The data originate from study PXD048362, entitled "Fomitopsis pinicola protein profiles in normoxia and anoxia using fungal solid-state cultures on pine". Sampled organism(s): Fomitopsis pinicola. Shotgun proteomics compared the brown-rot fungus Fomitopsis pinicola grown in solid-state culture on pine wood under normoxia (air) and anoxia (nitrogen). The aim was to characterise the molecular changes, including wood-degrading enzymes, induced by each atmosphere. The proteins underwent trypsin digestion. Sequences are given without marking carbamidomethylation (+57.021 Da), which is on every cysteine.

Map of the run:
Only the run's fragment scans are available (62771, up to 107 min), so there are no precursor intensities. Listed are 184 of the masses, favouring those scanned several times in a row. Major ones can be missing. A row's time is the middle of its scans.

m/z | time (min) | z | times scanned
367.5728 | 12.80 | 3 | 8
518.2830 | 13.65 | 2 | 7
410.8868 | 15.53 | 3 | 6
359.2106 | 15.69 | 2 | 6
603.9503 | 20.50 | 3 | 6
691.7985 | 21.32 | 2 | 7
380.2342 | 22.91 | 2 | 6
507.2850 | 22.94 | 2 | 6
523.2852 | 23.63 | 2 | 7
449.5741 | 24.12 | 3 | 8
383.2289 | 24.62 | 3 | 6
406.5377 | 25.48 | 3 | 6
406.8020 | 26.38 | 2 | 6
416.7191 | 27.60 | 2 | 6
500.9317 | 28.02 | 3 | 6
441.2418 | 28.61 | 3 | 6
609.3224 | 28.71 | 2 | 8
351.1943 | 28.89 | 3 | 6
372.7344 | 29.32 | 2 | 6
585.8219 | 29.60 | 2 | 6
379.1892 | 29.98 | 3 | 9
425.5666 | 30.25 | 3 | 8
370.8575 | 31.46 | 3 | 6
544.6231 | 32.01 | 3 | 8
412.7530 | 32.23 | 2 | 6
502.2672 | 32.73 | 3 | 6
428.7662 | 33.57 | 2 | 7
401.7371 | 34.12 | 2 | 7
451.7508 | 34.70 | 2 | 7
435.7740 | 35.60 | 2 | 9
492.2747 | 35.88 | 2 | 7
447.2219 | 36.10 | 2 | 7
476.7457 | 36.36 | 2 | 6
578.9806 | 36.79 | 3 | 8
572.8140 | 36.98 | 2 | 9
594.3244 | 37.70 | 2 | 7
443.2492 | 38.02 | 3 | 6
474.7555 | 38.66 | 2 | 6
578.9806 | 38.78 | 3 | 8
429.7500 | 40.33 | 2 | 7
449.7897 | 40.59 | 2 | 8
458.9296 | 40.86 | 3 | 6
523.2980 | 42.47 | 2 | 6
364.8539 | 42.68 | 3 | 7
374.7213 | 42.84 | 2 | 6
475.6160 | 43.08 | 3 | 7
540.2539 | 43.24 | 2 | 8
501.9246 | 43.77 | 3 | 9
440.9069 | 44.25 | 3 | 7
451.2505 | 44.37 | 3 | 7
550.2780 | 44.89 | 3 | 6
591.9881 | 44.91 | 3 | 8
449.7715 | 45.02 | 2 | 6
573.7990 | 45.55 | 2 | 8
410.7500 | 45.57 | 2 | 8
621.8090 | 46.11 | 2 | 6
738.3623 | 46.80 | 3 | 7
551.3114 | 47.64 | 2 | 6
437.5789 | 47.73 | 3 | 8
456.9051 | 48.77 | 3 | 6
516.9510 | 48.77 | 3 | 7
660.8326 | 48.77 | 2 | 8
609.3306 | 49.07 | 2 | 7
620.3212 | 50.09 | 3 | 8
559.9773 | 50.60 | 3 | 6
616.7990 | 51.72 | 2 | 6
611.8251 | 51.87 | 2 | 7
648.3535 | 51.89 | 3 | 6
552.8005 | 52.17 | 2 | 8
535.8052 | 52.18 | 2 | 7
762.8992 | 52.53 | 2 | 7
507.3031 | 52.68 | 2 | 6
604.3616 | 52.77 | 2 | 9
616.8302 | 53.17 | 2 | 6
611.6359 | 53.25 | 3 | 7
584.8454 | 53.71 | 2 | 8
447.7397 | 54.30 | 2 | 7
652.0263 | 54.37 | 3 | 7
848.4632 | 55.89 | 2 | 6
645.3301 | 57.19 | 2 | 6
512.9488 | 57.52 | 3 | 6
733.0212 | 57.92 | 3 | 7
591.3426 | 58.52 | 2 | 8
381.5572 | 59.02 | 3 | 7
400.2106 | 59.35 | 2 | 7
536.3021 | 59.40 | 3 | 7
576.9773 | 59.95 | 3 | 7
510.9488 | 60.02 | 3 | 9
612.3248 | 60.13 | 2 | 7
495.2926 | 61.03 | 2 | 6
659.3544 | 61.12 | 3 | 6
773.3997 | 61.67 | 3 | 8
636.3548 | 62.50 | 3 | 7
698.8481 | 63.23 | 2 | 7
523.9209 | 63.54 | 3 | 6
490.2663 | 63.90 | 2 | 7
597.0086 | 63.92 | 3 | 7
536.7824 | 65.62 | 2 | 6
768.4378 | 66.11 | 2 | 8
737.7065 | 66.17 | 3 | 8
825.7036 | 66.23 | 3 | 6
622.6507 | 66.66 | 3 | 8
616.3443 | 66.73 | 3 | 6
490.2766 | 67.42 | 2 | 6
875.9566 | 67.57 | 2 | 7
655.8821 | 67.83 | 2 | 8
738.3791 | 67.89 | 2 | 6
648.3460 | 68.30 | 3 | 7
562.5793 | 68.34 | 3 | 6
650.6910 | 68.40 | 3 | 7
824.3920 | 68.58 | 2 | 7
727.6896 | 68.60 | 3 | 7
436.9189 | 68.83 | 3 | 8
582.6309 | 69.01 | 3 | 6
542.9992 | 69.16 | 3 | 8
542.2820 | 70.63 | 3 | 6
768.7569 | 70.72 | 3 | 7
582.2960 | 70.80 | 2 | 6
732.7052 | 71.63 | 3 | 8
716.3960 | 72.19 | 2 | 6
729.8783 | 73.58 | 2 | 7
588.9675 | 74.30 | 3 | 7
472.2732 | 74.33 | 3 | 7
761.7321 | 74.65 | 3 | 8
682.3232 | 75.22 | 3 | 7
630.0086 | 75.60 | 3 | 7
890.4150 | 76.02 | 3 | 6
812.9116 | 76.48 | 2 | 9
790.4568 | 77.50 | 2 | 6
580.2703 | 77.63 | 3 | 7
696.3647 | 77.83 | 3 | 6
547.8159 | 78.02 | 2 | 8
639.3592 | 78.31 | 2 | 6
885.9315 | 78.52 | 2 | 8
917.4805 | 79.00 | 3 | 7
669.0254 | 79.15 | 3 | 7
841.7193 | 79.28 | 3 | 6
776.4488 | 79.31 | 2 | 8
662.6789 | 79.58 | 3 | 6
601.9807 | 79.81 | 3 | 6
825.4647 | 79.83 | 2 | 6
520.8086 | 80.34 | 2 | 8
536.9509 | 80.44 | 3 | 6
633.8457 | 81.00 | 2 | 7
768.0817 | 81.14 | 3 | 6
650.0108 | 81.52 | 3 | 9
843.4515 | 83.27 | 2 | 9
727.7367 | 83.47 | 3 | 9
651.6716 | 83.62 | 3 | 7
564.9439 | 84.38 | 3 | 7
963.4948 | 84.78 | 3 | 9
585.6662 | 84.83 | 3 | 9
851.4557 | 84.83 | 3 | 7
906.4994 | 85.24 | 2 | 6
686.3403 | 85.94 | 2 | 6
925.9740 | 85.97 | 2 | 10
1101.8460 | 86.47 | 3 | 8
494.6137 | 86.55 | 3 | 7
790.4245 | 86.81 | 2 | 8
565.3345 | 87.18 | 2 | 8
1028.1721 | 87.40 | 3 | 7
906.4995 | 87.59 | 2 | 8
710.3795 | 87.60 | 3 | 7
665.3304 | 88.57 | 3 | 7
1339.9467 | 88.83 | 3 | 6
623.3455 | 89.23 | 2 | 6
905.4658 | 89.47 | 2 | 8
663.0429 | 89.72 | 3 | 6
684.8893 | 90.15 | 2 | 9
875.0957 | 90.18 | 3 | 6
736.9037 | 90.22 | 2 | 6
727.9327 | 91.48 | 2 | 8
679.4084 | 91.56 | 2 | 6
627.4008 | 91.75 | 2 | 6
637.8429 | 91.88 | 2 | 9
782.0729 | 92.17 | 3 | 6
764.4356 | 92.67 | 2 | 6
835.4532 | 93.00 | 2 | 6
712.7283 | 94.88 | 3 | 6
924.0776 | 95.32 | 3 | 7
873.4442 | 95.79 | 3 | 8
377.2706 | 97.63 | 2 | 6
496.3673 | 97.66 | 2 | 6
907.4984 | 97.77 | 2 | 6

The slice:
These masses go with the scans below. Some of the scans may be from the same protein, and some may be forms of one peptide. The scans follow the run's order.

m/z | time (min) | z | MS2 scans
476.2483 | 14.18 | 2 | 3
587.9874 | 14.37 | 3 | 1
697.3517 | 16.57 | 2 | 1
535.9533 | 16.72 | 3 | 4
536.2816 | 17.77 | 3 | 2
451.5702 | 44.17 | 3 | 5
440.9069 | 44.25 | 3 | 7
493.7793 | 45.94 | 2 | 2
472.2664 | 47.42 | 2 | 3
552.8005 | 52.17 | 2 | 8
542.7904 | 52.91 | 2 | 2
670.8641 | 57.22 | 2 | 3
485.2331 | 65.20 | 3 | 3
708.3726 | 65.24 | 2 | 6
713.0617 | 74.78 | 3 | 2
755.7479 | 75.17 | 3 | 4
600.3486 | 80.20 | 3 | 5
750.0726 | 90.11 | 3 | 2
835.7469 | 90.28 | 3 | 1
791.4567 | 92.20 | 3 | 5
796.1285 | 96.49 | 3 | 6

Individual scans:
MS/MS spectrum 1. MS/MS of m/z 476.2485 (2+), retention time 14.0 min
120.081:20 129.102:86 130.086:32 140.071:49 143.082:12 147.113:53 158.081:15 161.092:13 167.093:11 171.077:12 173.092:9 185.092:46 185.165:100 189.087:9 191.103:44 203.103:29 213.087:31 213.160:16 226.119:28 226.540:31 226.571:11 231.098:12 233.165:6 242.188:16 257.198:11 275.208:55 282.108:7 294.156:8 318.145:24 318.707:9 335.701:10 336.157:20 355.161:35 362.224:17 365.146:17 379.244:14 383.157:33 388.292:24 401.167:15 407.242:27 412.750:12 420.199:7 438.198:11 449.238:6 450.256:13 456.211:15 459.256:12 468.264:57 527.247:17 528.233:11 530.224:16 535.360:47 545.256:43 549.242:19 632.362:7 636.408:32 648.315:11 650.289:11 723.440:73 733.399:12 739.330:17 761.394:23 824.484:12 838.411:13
ID: LVGHPQETA - very strong
Source protein: Enoyl reductase (ER) domain-containing protein (FOMPIDRAFT_1023738, S8FFX6, Fomitopsis schrenkii)
Fragment annotation: y(2) +TA 191.103 | y(5) +PQE 545.256 | y(7) +GH 739.330 | y(8) +V 838.411 | b(2) +LV 213.160 | b(4) +GH 407.242 | b(6) +PQ 632.362 | b(7) +E 761.394 | y(2)-H2O 173.092 | y(5)-H2O 527.247 | y(5)-NH3 528.233 | a(2) 185.165 | a(3) 242.188 | a(4) 379.244 | a(7) 733.399 | internal VGH 294.156 | internal PQE 355.161 | internal GHPQ 420.199 | internal PQET 456.211

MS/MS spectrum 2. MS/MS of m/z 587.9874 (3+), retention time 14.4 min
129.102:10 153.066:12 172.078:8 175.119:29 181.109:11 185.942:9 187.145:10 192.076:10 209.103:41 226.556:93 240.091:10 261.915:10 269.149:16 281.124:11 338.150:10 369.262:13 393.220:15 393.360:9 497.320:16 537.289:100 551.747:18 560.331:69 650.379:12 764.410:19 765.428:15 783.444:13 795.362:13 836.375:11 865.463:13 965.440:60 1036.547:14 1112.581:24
ID: RIVQTQGNTNIPQHR - very strong
Source protein: Enoyl reductase (ER) domain-containing protein (FOMPIDRAFT_1023738, S8FFX6, Fomitopsis schrenkii)
Fragment annotation: y(1) +R 175.119 | y(4) +PQH 537.289 | y(4)++ 269.149 | y(5) +I 650.379 | y(6) +N 764.410 | y(7) +T 865.463 | y(9) +GN 1036.547 | b(3) +RIV 369.262 | b(4) +Q 497.320 | b(7) +TQG 783.444 | b(10) +NTN 1112.581 | b(7)-H2O 765.428

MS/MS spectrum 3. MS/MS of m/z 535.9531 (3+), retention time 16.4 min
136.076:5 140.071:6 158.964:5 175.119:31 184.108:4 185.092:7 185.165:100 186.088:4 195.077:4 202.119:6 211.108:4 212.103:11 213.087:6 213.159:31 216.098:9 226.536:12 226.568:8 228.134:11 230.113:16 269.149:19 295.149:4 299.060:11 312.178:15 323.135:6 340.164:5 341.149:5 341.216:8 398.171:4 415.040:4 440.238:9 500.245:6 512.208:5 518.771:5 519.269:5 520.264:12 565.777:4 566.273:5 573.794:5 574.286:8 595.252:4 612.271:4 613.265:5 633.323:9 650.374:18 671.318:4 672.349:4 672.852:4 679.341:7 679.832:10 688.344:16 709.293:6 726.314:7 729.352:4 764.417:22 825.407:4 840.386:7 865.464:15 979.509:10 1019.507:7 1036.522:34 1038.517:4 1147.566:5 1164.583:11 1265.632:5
Relative to scan 2, the neutral mass is about 156.10 Da lighter. The peaks in common include that scan's y(1), y(4)++, y(5), y(6) and y(7). Shifted by that mass: scan 2's b(3) to 213.159 (b(2) here), b(4) to 341.216 (b(3) here).
ID: IVQTQGNTNIPQHR - very strong
Source protein: Enoyl reductase (ER) domain-containing protein (FOMPIDRAFT_1023738, S8FFX6, Fomitopsis schrenkii)
Fragment annotation: y(1) +R 175.119 | y(2) +H 312.178 | y(3) +Q 440.238 | y(4)++ +P 269.149 | y(5) +I 650.374 | y(6) +N 764.417 | y(7) +T 865.464 | y(8) +N 979.509 | y(9) +G 1036.522 | y(9)++ 518.771 | y(10) +Q 1164.583 | y(11) +T 1265.632 | y(11)++ 633.323 | b(2) +IV 213.159 | b(3) +Q 341.216 | y(2)-NH3 295.149 | y(4)-NH3 520.264 | y(9)-NH3 1019.507 | y(10)-NH3 1147.566 | y(10)-H2O++ 573.794 | y(10)-NH3++ 574.286 | y(12)-H2O++ 688.344 | b(8)-NH3 825.407 | a(2) 185.165 | internal QG 186.088 | internal QT-CO 202.119 | internal QT-H2O 212.103 | internal NT 216.098 | internal VQ 228.134 | internal QT 230.113 | y(9)++ iso1 519.269

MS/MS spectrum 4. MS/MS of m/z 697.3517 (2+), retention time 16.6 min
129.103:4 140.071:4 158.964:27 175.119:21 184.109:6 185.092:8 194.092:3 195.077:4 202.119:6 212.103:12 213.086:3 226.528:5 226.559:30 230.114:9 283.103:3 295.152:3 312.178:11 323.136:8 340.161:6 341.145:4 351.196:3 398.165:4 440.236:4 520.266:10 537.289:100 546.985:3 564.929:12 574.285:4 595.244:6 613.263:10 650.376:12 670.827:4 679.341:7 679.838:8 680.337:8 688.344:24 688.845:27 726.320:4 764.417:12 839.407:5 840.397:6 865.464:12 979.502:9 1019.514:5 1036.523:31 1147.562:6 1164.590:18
Relative to scan 3, this peptide measures about 212.15 Da lighter. Shared peaks include scan 3's y(2), y(3), y(5), y(6), y(7), y(8), y(9) and y(10).
ID: QTQGNTNIPQHR - very strong
Source protein: Enoyl reductase (ER) domain-containing protein (FOMPIDRAFT_1023738, S8FFX6, Fomitopsis schrenkii)
Fragment annotation: y(1) +R 175.119 | y(2) +H 312.178 | y(3) +Q 440.236 | y(4) +P 537.289 | y(5) +I 650.376 | y(6) +N 764.417 | y(7) +T 865.464 | y(8) +N 979.502 | y(9) +G 1036.523 | y(10) +Q 1164.590 | b(2) +QT 230.114 | y(2)-NH3 295.152 | y(4)-NH3 520.266 | y(10)-NH3 1147.562 | y(10)-NH3++ 574.285 | b(2)-H2O 212.103 | b(2)-NH3 213.086 | b(3)-H2O 340.161 | b(3)-NH3 341.145 | b(4)-NH3 398.165 | b(6)-NH3 613.263 | b(7)-H2O 726.320 | b(8)-H2O 839.407 | a(2) 202.119 | precursor-H2O++ 688.344 | precursor-H2O++ iso1 688.845

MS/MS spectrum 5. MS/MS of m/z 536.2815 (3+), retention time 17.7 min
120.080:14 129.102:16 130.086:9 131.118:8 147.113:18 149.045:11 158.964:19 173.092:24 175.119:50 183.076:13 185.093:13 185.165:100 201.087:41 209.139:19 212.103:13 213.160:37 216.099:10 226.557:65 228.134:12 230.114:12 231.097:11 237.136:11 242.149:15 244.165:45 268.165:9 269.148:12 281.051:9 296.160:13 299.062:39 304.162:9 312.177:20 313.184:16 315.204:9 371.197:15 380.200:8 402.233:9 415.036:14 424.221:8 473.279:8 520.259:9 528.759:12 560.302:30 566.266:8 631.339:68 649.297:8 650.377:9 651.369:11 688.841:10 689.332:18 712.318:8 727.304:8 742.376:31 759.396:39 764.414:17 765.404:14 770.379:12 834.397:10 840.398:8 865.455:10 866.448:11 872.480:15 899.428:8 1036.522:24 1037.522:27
ID: IVQ(+0.98)TQGNTNIPQHR - very weak; IVQTQ(+0.98)GNTNIPQHR - very weak; IVQTQGNTN(+0.98)IPQHR - very weak; IVQTQGN(+0.98)TNIPQHR - very weak
The doubt is over which residue is modified.
Source protein: Enoyl reductase (ER) domain-containing protein (FOMPIDRAFT_1023738, S8FFX6, Fomitopsis schrenkii)
Fragment annotation, taking the likeliest candidate: y(1) +R 175.119 | y(2) +H 312.177 | y(4)++ +PQ 269.148 | y(5) +I 650.377 | y(6) +N 764.414 | y(7) +T 865.455 | y(9) +GN 1036.522 | b(2) +IV 213.160 | b(7) 742.376 | y(4)-NH3 520.259 | y(12)-H2O++ 688.841 | y(12)-NH3++ 689.332 | a(2) 185.165 | y(9) iso1 1037.522

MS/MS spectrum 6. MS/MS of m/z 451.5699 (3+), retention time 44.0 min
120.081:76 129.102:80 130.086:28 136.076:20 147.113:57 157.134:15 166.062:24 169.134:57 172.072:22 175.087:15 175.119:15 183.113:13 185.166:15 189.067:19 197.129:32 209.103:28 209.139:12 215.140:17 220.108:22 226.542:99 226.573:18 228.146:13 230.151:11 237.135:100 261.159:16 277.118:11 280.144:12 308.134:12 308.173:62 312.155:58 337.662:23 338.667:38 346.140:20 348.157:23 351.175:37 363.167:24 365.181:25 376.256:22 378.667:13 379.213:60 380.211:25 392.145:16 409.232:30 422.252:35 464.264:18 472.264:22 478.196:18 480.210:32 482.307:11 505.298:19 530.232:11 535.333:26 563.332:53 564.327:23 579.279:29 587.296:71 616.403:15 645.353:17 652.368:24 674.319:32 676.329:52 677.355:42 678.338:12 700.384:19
ID: VHAAALNPVDW(+31.99)K - strong
Source protein: Enoyl reductase (ER) domain-containing protein (FOMPIDRAFT_1023738, S8FFX6, Fomitopsis schrenkii)
Fragment annotation: y(1) +K 147.113 | y(2) +W(+31.99) 365.181 | y(3) +D 480.210 | y(4) +V 579.279 | y(5) +P 676.329 | y(5)++ 338.667 | b(2) +VH 237.135 | b(3) +A 308.173 | b(4) +A 379.213 | b(6) +AL 563.332 | y(1)-H2O 129.102 | y(1)-NH3 130.086 | y(2)-NH3 348.157 | a(2) 209.139 | a(6) 535.333 | internal PVD 312.155

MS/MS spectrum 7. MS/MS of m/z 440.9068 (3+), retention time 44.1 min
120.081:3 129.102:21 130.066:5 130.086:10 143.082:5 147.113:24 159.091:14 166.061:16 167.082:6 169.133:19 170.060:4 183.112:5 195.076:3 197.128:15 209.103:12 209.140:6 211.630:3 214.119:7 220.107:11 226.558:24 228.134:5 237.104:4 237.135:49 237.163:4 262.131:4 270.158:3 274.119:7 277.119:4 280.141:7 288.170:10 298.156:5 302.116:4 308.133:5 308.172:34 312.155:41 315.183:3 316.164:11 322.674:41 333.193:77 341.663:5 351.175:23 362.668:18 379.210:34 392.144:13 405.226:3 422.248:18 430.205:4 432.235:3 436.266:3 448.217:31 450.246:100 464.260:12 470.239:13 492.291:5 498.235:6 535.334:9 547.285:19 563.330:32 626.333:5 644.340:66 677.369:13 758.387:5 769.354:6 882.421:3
Relative to scan 6, the neutral mass is about 31.99 Da lighter. The peaks in common include scan 6's b(2), b(3), b(4), b(6) and y(1). Shifted by that mass, divided by the ion's charge: that scan's y(2) to 333.193, y(3) to 448.217, y(4) to 547.285, y(5) to 644.340, y(5)++ to 322.674.
ID: VHAAALNPVDWK - very strong
Source protein: Enoyl reductase (ER) domain-containing protein (FOMPIDRAFT_1023738, S8FFX6, Fomitopsis schrenkii)
Fragment annotation: y(1) +K 147.113 | y(2) +W 333.193 | y(3) +D 448.217 | y(4) +V 547.285 | y(5) +P 644.340 | y(5)++ 322.674 | y(6) +N 758.387 | b(2) +VH 237.135 | b(3) +A 308.172 | b(4) +A 379.210 | b(5) +A 450.246 | b(6) +L 563.330 | b(7) +N 677.369 | y(1)-H2O 129.102 | y(1)-NH3 130.086 | y(2)-H2O 315.183 | y(2)-NH3 316.164 | y(3)-H2O 430.205 | y(5)-H2O 626.333 | b(5)-H2O 432.235 | a(2) 209.140 | a(5) 422.248 | a(6) 535.334 | internal AA 143.082 | internal PV-CO 169.133 | internal PV 197.128 | internal HA 209.103 | internal AAA 214.119 | internal LN 228.134 | internal DW-CO 274.119 | internal HAA 280.141 | internal DW 302.116 | internal PVD 312.155 | internal HAAA 351.175 | internal PVDW 498.235 | imm. W 159.091

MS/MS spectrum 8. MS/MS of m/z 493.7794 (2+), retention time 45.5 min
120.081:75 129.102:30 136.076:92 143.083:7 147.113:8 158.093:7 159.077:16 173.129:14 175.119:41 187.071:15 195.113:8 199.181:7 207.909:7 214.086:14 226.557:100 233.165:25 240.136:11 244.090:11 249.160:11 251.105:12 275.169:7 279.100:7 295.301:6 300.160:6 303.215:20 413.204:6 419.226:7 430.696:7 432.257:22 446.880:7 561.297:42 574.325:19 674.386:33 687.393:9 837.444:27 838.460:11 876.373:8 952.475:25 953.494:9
ID: DALLAEVQK - strong
Source protein: Enoyl reductase (ER) domain-containing protein (FOMPIDRAFT_1023738, S8FFX6, Fomitopsis schrenkii)
Fragment annotation: y(1) +K 147.113 | y(2) +Q 275.169 | y(5) +AEV 574.325 | y(6) +L 687.393 | b(2) +DA 187.071 | b(3) +L 300.160 | y(1)-H2O 129.102 | a(2) 159.077

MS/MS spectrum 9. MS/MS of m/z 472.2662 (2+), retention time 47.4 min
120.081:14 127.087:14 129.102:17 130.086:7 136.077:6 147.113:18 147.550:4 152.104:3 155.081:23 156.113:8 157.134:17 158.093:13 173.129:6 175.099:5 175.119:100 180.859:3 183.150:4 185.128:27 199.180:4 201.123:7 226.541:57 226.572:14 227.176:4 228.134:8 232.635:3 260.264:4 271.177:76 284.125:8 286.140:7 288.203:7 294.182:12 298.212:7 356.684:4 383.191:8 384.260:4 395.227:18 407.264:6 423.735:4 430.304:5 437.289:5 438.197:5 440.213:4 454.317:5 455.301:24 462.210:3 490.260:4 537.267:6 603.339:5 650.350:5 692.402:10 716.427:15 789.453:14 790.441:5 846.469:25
ID: PGPGEVLFK - very strong
Source protein: Enoyl reductase (ER) domain-containing protein (FOMPIDRAFT_1023738, S8FFX6, Fomitopsis schrenkii)
Fragment annotation: y(1) +K 147.113 | y(2) +F 294.182 | y(3) +L 407.264 | y(6) +GEV 692.402 | y(7) +P 789.453 | y(7)++ 395.227 | y(8) +G 846.469 | y(8)++ 423.735 | b(2) +PG 155.081 | b(5) +PGE 438.197 | b(6) +V 537.267 | b(7) +L 650.350 | y(1)-H2O 129.102 | y(1)-NH3 130.086 | a(2) 127.087 | internal PGE 284.125 | internal GEV 286.140 | internal PGEV 383.191 | imm. F 120.081

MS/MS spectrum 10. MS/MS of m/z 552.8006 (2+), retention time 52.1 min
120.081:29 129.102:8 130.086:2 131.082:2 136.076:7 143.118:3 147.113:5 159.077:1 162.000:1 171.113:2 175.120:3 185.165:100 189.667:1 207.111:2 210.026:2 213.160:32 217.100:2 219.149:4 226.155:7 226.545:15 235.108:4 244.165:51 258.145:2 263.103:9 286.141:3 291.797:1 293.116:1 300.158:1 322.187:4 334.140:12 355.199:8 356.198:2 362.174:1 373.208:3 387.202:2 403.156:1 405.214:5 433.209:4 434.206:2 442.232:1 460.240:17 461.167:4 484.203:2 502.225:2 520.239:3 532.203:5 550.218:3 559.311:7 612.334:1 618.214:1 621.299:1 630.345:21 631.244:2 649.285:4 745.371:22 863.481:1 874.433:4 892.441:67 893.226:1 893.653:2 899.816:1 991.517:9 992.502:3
ID: LVFDAVSEPK - very strong
Source protein: Enoyl reductase (ER) domain-containing protein (FOMPIDRAFT_1023738, S8FFX6, Fomitopsis schrenkii)
Fragment annotation: y(1) +K 147.113 | y(2) +P 244.165 | y(3) +E 373.208 | y(4) +S 460.240 | y(5) +V 559.311 | y(6) +A 630.345 | y(7) +D 745.371 | y(8) +F 892.441 | y(9) +V 991.517 | b(2) +LV 213.160 | y(1)-H2O 129.102 | y(1)-NH3 130.086 | y(2)-H2O 226.155 | y(3)-H2O 355.199 | y(4)-H2O 442.232 | y(6)-H2O 612.334 | y(8)-H2O 874.433 | a(2) 185.165 | internal AV-CO 143.118 | internal AV 171.113 | internal FD-CO 235.108 | internal AVS 258.145 | internal FD 263.103 | internal DAV 286.141 | internal FDA 334.140 | internal VFD 362.174 | internal VFDA 433.209 | imm. F 120.081

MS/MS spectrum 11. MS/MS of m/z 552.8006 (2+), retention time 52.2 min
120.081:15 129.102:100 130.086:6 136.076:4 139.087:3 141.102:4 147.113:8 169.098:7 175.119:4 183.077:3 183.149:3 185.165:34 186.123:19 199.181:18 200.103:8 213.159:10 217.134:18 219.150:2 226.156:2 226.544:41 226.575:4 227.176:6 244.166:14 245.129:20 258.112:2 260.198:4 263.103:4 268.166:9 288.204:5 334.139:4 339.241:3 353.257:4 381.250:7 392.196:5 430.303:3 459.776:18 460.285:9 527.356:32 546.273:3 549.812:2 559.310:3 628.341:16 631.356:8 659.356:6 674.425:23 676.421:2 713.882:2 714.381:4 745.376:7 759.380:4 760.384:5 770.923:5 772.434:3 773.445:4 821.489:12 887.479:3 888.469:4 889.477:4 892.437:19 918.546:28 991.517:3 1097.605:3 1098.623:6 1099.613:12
The same precursor as scan 10 and at about the same time. Shared peaks include that scan's b(2), y(1), y(2), y(5), y(7), y(8) and y(9).
ID: LVFDAVSEPK - very strong
Source protein: Enoyl reductase (ER) domain-containing protein (FOMPIDRAFT_1023738, S8FFX6, Fomitopsis schrenkii)
Fragment annotation: y(1) +K 147.113 | y(2) +P 244.166 | y(5) +VSE 559.310 | y(7) +DA 745.376 | y(8) +F 892.437 | y(9) +V 991.517 | b(2) +LV 213.159 | y(1)-H2O 129.102 | y(1)-NH3 130.086 | y(2)-H2O 226.156 | b(7)-H2O 714.381 | a(2) 185.165 | imm. F 120.081

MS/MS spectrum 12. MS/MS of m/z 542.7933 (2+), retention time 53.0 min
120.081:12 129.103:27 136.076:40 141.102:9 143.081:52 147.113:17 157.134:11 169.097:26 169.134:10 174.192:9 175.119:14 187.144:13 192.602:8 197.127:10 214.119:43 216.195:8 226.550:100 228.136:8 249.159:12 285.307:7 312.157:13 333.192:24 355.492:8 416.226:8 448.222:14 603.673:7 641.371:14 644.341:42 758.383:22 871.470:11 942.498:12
Relative to scan 7, the neutral mass is about 236.13 Da lighter. Recurring here: that scan's y(1), y(2), y(3), y(5) and y(6). Moved by the same mass: scan 7's b(4) to 143.081 (b(2) here), b(5) to 214.119 (b(3) here).
ID: AAALNPVDWK - very strong
Source protein: Enoyl reductase (ER) domain-containing protein (FOMPIDRAFT_1023738, S8FFX6, Fomitopsis schrenkii)
Fragment annotation: y(1) +K 147.113 | y(2) +W 333.192 | y(3) +D 448.222 | y(5) +PV 644.341 | y(6) +N 758.383 | y(7) +L 871.470 | y(8) +A 942.498 | b(2) +AA 143.081 | b(3) +A 214.119 | y(1)-H2O 129.103 | internal PVD 312.157

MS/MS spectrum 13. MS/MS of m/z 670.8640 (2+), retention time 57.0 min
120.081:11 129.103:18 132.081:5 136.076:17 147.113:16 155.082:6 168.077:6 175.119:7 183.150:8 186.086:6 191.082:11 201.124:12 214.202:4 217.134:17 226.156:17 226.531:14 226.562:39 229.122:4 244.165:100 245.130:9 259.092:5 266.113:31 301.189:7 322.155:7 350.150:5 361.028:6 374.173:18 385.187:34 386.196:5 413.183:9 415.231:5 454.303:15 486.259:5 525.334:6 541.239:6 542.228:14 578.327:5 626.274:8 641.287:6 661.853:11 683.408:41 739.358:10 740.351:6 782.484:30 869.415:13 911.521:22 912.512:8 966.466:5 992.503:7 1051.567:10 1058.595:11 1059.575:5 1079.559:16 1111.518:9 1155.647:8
ID: QGPFEVGTAPIPK - very strong
Source protein: Enoyl reductase (ER) domain-containing protein (FOMPIDRAFT_1023738, S8FFX6, Fomitopsis schrenkii)
Fragment annotation: y(1) +K 147.113 | y(2) +P 244.165 | y(4) +PI 454.303 | y(5) +A 525.334 | y(7) +GT 683.408 | y(8) +V 782.484 | y(9) +E 911.521 | y(10) +F 1058.595 | y(11) +P 1155.647 | y(11)++ 578.327 | b(2) +QG 186.086 | y(1)-H2O 129.103 | y(2)-H2O 226.156 | b(2)-H2O 168.077 | b(3)-NH3 266.113 | b(4)-NH3 413.183 | b(5)-H2O 541.239 | b(5)-NH3 542.228 | b(6)-NH3 641.287 | b(9)-H2O 869.415 | b(10)-H2O 966.466 | b(11)-H2O 1079.559 | precursor-H2O++ 661.853 | internal GP 155.082 | internal PF-CO 217.134 | internal PF 245.130 | internal PFE 374.173 | imm. F 120.081

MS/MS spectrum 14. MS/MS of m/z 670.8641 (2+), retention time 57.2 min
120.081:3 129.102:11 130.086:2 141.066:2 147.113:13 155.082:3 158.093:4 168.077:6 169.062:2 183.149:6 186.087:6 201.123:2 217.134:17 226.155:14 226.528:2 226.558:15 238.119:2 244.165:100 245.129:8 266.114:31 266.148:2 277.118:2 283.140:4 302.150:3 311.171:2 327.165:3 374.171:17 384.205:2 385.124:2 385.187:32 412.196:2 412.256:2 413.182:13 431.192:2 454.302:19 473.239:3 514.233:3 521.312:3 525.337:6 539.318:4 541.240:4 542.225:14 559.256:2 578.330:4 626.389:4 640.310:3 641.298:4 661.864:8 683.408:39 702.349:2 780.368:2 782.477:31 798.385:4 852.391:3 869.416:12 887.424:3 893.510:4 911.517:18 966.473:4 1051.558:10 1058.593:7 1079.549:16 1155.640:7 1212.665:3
Same precursor as scan 13 and at about the same time. Recurring here: scan 13's y(4), y(5), y(7), y(8), y(9), y(10), y(11) and y(11)++.
ID: QGPFEVGTAPIPK - very strong
Source protein: Enoyl reductase (ER) domain-containing protein (FOMPIDRAFT_1023738, S8FFX6, Fomitopsis schrenkii)
Fragment annotation: y(1) +K 147.113 | y(2) +P 244.165 | y(4) +PI 454.302 | y(5) +A 525.337 | y(6) +T 626.389 | y(7) +G 683.408 | y(8) +V 782.477 | y(9) +E 911.517 | y(10) +F 1058.593 | y(11) +P 1155.640 | y(11)++ 578.330 | y(12) +G 1212.665 | b(2) +QG 186.087 | b(3) +P 283.140 | b(5) +FE 559.256 | b(9) 887.424 | y(1)-H2O 129.102 | y(1)-NH3 130.086 | y(2)-H2O 226.155 | y(9)-H2O 893.510 | b(2)-H2O 168.077 | b(2)-NH3 169.062 | b(3)-NH3 266.114 | b(4)-H2O 412.196 | b(4)-NH3 413.182 | b(5)-H2O 541.240 | b(5)-NH3 542.225 | b(6)-H2O 640.310 | b(6)-NH3 641.298 | b(8)-H2O 798.385 | b(9)-H2O 869.416 | b(10)-H2O 966.473 | b(11)-H2O 1079.549 | a(2) 158.093 | precursor-H2O++ 661.864 | internal GP 155.082 | internal PF-CO 217.134 | internal PF 245.129 | internal FE 277.118 | internal GPF 302.150 | internal GTAP 327.165 | internal PFE 374.171 | internal GPFE 431.192 | internal PFEV 473.239 | imm. F 120.081

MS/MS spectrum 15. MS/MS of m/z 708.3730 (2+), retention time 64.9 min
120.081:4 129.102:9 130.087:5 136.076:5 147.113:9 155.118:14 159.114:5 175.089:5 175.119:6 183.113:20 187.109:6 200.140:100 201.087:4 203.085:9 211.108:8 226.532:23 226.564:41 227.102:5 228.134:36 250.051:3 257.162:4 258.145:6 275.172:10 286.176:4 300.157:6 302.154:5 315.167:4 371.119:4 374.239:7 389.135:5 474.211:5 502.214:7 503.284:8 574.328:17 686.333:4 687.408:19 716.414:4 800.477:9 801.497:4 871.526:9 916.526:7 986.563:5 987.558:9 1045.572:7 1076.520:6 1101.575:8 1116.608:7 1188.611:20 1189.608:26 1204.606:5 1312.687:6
Compared with scan 8, the neutral mass is about 429.19 Da heavier. The peaks in common include that scan's y(1), y(2), y(5) and y(6).
ID: NLSDDALLAEVQK - very strong
Source protein: Enoyl reductase (ER) domain-containing protein (FOMPIDRAFT_1023738, S8FFX6, Fomitopsis schrenkii)
Fragment annotation: y(1) +K 147.113 | y(2) +Q 275.172 | y(3) +V 374.239 | y(4) +E 503.284 | y(5) +A 574.328 | y(6) +L 687.408 | y(7) +L 800.477 | y(8) +A 871.526 | y(9) +D 986.563 | y(10) +D 1101.575 | y(11) +S 1188.611 | b(2) +NL 228.134 | b(3) +S 315.167 | y(1)-H2O 129.102 | y(1)-NH3 130.087 | y(2)-H2O 257.162 | y(2)-NH3 258.145 | b(2)-NH3 211.108 | a(2) 200.140 | internal AE 201.087 | internal DAL 300.157 | y(11) iso1 1189.608

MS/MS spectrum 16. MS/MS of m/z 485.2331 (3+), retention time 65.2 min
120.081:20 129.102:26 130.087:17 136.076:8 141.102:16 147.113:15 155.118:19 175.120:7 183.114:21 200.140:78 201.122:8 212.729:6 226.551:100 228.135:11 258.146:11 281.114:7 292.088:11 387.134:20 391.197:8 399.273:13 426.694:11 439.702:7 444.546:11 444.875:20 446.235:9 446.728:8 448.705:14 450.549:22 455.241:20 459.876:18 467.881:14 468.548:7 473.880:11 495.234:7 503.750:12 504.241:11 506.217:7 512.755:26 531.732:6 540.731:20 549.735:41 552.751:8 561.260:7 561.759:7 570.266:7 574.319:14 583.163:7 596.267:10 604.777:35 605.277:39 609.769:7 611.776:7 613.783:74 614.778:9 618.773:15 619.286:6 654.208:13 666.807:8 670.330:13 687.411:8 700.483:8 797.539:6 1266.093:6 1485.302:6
Relative to scan 15, the neutral mass is about 37.95 Da heavier. Shared peaks include scan 15's b(2), y(1), y(5) and y(6).
ID: NLSDDALLAEVQK with a calcium ion in place of two protons (+37.947 Da) (unlocalised) - strong
Source protein: Enoyl reductase (ER) domain-containing protein (FOMPIDRAFT_1023738, S8FFX6, Fomitopsis schrenkii)
Fragment annotation: y(1) +K 147.113 | y(5) 574.319 | y(6) +L 687.411 | y(9)++ +D(+37.95)AL 512.755 | y(10)++ +D 570.266 | y(11)++ +S 613.783 | y(12)++ +L 670.330 | b(2) +NL 228.135 | b(5) +SDD(+37.95) 583.163 | b(6) +A 654.208 | y(1)-H2O 129.102 | y(1)-NH3 130.087 | y(2)-NH3 258.146 | y(9)-H2O++ 503.750 | y(9)-NH3++ 504.241 | y(10)-H2O++ 561.260 | y(10)-NH3++ 561.759 | y(11)-H2O++ 604.777 | y(11)-NH3++ 605.277 | a(2) 200.140

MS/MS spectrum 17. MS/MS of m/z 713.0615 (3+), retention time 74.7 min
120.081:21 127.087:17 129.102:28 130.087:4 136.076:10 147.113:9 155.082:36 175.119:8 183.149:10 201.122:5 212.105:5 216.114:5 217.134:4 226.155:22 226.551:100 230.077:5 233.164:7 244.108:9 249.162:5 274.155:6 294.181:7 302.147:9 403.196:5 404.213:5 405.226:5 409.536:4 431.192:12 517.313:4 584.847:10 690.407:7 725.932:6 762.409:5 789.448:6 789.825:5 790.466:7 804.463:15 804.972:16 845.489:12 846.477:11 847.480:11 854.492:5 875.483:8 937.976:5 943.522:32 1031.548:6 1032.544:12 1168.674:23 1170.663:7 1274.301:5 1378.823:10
Compared with scan 9, the neutral mass is about 1193.64 Da heavier. Shared peaks include that scan's y(1), y(2), y(7) and y(8).
ID: GPFEVGTAPIPKPGPGEVLFK - very strong
Source protein: Enoyl reductase (ER) domain-containing protein (FOMPIDRAFT_1023738, S8FFX6, Fomitopsis schrenkii)
Fragment annotation: y(1) +K 147.113 | y(2) +F 294.181 | y(7) 789.448 | y(8) +G 846.477 | y(9) +P 943.522 | y(11) +PK 1168.674 | y(11)++ 584.847 | y(13) +PI 1378.823 | y(16)++ +GTA 804.463 | b(2) +GP 155.082 | b(3) +F 302.147 | b(4) +E 431.192 | y(1)-H2O 129.102 | y(1)-NH3 130.087 | y(17)-NH3++ 845.489 | a(2) 127.087 | a(3) 274.155 | a(4) 403.196 | internal GPG 212.105 | internal PK 226.155 | imm. F 120.081 | y(8) iso1 847.480

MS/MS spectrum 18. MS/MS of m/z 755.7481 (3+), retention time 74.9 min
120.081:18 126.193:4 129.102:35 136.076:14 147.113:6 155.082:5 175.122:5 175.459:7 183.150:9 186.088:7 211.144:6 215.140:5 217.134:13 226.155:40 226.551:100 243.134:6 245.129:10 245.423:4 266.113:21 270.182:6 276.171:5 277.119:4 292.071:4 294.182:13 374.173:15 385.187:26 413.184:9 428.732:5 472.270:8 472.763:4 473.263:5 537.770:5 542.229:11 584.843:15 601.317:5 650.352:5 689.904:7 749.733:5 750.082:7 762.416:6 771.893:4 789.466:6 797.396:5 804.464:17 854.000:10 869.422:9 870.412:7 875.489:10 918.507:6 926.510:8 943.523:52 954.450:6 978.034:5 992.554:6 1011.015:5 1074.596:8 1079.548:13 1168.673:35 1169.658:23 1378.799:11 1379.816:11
Relative to scan 17, this peptide measures about 128.06 Da heavier. The peaks in common include that scan's y(1), y(2), y(7), y(9), y(11), y(11)++, y(13) and y(16)++.
ID: QGPFEVGTAPIPKPGPGEVLFK - strong
Source protein: Enoyl reductase (ER) domain-containing protein (FOMPIDRAFT_1023738, S8FFX6, Fomitopsis schrenkii)
Fragment annotation: y(1) +K 147.113 | y(2) +F 294.182 | y(7) 789.466 | y(9) +PG 943.523 | y(9)++ 472.270 | y(11) +PK 1168.673 | y(11)++ 584.843 | y(13) +PI 1378.799 | y(13)++ 689.904 | y(16)++ +GTA 804.464 | y(17)++ +V 854.000 | y(18)++ +E 918.507 | b(2) +QG 186.088 | y(1)-H2O 129.102 | y(2)-H2O 276.171 | y(9)-NH3 926.510 | b(3)-NH3 266.113 | b(4)-NH3 413.184 | b(5)-NH3 542.229 | b(9)-H2O 869.422 | b(9)-NH3 870.412 | b(11)-H2O 1079.548 | b(20)-NH3++ 978.034 | precursor-H2O+++ 749.733 | precursor-NH3+++ 750.082 | internal GP 155.082 | internal PI-CO 183.150 | internal PI 211.144 | internal PF-CO 217.134 | internal PK 226.155 | internal PF 245.129 | internal FE 277.119 | internal PFE 374.173 | imm. F 120.081

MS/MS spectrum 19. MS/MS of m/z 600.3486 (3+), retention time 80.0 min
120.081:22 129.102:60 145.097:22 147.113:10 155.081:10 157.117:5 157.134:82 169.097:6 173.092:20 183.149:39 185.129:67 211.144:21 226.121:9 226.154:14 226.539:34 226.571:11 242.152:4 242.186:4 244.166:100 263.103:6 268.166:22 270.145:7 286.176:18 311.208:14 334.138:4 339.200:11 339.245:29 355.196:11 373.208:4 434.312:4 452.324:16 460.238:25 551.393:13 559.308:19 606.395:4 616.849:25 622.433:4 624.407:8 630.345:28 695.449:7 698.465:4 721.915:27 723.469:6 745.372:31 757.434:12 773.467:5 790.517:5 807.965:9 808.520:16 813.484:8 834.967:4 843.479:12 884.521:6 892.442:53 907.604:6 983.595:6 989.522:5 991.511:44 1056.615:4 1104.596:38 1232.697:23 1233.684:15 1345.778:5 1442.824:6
Relative to scan 10, the neutral mass is about 694.44 Da heavier. The peaks in common include that scan's y(2), y(3), y(4), y(5), y(6), y(7), y(8) and y(9). Shifted by that mass: scan 10's b(2) to 907.604 (b(9) here).
ID: IATAPIKLVFDAVSEPK - very strong
Source protein: Enoyl reductase (ER) domain-containing protein (FOMPIDRAFT_1023738, S8FFX6, Fomitopsis schrenkii)
Fragment annotation: y(1) +K 147.113 | y(2) +P 244.166 | y(3) +E 373.208 | y(4) +S 460.238 | y(5) +V 559.308 | y(6) +A 630.345 | y(7) +D 745.372 | y(8) +F 892.442 | y(9) +V 991.511 | y(10) +L 1104.596 | y(11) +K 1232.697 | y(11)++ 616.849 | y(12) +I 1345.778 | y(13) +P 1442.824 | y(13)++ 721.915 | y(14)++ +A 757.434 | y(15)++ +T 807.965 | y(16)++ +A 843.479 | b(2) +IA 185.129 | b(3) +T 286.176 | b(7) 695.449 | b(9) +LV 907.604 | y(1)-H2O 129.102 | y(2)-H2O 226.154 | y(3)-H2O 355.196 | y(16)-NH3++ 834.967 | b(3)-H2O 268.166 | b(4)-H2O 339.200 | b(8)-H2O 790.517 | a(2) 157.134 | internal AT-CO 145.097 | internal AT-H2O 155.081 | internal AP 169.097 | internal AT 173.092 | internal PI-CO 183.149 | internal PI 211.144 | internal IK 242.186 | internal FD 263.103 | internal TAP 270.145 | internal FDA 334.138 | internal PIKL 452.324 | internal PIKLV 551.393 | internal PIKLVF 698.465 | imm. F 120.081

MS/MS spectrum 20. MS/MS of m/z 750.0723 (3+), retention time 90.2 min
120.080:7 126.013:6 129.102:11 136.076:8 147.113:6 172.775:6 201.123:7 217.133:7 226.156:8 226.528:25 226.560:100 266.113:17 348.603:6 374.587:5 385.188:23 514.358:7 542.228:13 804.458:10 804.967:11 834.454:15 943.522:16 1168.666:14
Compared with scan 18, the neutral mass is about 17.03 Da lighter. The peaks in common include that scan's y(1), y(9), y(11) and y(16)++.
ID: (-17.03)-QGPFEVGTAPIPKPGPGEVLFK - strong
Source protein: Enoyl reductase (ER) domain-containing protein (FOMPIDRAFT_1023738, S8FFX6, Fomitopsis schrenkii)
Fragment annotation: y(1) +K 147.113 | y(9) 943.522 | y(11) +PK 1168.666 | y(16)++ 804.458 | b(3) +(-17.03)-QGP 266.113 | b(5) +FE 542.228 | y(1)-H2O 129.102 | imm. F 120.080

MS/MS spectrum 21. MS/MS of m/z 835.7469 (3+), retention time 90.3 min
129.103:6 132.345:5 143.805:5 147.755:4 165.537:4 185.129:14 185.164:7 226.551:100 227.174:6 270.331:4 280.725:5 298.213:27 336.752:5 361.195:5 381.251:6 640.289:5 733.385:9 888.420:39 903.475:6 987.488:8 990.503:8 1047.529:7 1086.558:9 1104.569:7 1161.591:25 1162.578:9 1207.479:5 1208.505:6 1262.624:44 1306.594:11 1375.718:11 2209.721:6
ID: YFGGHSDLLCGVLVVPTEAEWR - weak
Source protein: Cystathionine gamma-synthase (DAEQUDRAFT_706937, A0A165S698, Daedalea quercina), if the peptide is right
Fragment annotation: y(2) +WR 361.195 | y(7) 888.420 | y(8) +V 987.488 | y(9) +V 1086.558 | b(12) 1306.594 | y(21)-H2O++ 1162.578

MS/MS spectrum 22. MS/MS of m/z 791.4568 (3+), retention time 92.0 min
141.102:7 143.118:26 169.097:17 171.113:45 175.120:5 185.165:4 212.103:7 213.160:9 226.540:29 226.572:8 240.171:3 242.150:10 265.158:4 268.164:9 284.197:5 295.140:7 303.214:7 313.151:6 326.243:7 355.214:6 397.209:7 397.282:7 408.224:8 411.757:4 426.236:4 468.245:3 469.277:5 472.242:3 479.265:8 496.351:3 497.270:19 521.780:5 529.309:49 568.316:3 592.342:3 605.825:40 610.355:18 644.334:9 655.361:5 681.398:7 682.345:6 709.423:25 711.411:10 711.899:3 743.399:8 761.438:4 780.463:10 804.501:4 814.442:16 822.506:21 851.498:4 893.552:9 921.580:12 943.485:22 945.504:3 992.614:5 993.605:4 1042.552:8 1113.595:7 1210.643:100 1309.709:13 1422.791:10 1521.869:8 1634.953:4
ID: AVAPGGTLAIVLVPAVEAVDPEKR - very strong
Source protein: Enoyl reductase (ER) domain-containing protein (FOMPIDRAFT_1023738, S8FFX6, Fomitopsis schrenkii)
Fragment annotation: y(1) +R 175.120 | y(2) +K 303.214 | y(4) +PE 529.309 | y(4)++ 265.158 | y(5) +D 644.334 | y(6) +V 743.399 | y(7) +A 814.442 | y(8) +E 943.485 | y(8)++ 472.242 | y(9) +V 1042.552 | y(9)++ 521.780 | y(10) +A 1113.595 | y(11) +P 1210.643 | y(11)++ 605.825 | y(12) +V 1309.709 | y(12)++ 655.361 | y(13) +L 1422.791 | y(13)++ 711.899 | y(14) +V 1521.869 | y(14)++ 761.438 | y(15) +I 1634.953 | b(2) +AV 171.113 | b(3) +A 242.150 | b(10) 851.498 | a(2) 143.118 | internal AP-CO 141.102 | internal AP 169.097 | internal IV-CO 185.165 | internal PGG 212.103 | internal IV 213.160 | internal VAP 268.164 | internal AIV 284.197 | internal PGGT 313.151 | internal IVL 326.243 | internal PAVE 397.209 | internal LAIV 397.282 | internal PGGTL 426.236 | internal PAVEA 468.245 | internal PGGTLA 497.270

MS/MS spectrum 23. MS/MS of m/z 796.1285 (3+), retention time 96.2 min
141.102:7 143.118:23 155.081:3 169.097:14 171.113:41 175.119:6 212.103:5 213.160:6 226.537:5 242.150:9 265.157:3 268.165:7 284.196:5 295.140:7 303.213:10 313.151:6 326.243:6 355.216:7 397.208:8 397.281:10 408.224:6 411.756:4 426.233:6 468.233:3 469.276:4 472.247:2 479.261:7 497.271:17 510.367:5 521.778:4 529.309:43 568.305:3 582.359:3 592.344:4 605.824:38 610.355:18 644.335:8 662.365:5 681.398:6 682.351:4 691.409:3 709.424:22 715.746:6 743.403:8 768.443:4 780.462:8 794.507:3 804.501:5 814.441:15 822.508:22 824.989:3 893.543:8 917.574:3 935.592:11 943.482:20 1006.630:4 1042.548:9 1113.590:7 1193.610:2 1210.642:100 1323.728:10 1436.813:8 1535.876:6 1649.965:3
ID: no reliable match

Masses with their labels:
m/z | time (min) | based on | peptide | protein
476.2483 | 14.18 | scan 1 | LVGHPQETA | Enoyl reductase (ER) domain-containing protein (S8FFX6)
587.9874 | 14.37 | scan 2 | RIVQTQGNTNIPQHR | Enoyl reductase (ER) domain-containing protein (S8FFX6)
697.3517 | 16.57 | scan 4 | QTQGNTNIPQHR | Enoyl reductase (ER) domain-containing protein (S8FFX6)
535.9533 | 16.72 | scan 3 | IVQTQGNTNIPQHR | Enoyl reductase (ER) domain-containing protein (S8FFX6)
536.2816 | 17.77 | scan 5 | IVQ(+0.98)TQGNTNIPQHR (site uncertain) | Enoyl reductase (ER) domain-containing protein (S8FFX6)
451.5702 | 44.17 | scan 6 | VHAAALNPVDW(+31.99)K | Enoyl reductase (ER) domain-containing protein (S8FFX6)
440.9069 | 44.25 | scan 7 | VHAAALNPVDWK | Enoyl reductase (ER) domain-containing protein (S8FFX6)
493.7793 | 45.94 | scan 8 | DALLAEVQK | Enoyl reductase (ER) domain-containing protein (S8FFX6)
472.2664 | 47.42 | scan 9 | PGPGEVLFK | Enoyl reductase (ER) domain-containing protein (S8FFX6)
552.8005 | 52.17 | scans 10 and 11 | LVFDAVSEPK | Enoyl reductase (ER) domain-containing protein (S8FFX6)
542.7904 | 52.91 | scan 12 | AAALNPVDWK | Enoyl reductase (ER) domain-containing protein (S8FFX6)
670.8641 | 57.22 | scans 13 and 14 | QGPFEVGTAPIPK | Enoyl reductase (ER) domain-containing protein (S8FFX6)
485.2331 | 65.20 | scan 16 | NLSDDALLAEVQK and a calcium ion in place of two protons (+37.947 Da), position not fixed by the fragments | Enoyl reductase (ER) domain-containing protein (S8FFX6)
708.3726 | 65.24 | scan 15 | NLSDDALLAEVQK | Enoyl reductase (ER) domain-containing protein (S8FFX6)
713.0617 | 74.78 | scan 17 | GPFEVGTAPIPKPGPGEVLFK | Enoyl reductase (ER) domain-containing protein (S8FFX6)
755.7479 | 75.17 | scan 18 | QGPFEVGTAPIPKPGPGEVLFK | Enoyl reductase (ER) domain-containing protein (S8FFX6)
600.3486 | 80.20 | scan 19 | IATAPIKLVFDAVSEPK | Enoyl reductase (ER) domain-containing protein (S8FFX6)
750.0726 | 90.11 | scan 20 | (-17.03)-QGPFEVGTAPIPKPGPGEVLFK | Enoyl reductase (ER) domain-containing protein (S8FFX6)
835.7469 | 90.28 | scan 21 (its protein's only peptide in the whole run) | YFGGHSDLLCGVLVVPTEAEWR (uncertain) | Cystathionine gamma-synthase (A0A165S698), if the peptide is right (rests on one peptide)
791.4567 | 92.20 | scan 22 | AVAPGGTLAIVLVPAVEAVDPEKR | Enoyl reductase (ER) domain-containing protein (S8FFX6)
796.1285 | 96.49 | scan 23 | unassigned | -

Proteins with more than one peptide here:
- Scans 1, 2, 3, 4, 5, 6, 7, 8, 9, 10, 11, 12, 13, 14, 15, 16, 17, 18, 19, 20 and 22: 15 peptides of Enoyl reductase (ER) domain-containing protein (FOMPIDRAFT_1023738, S8FFX6, Fomitopsis schrenkii). These scans cover residues 13-46, 214-243, 251-288 and 338-346 of its 346 residues.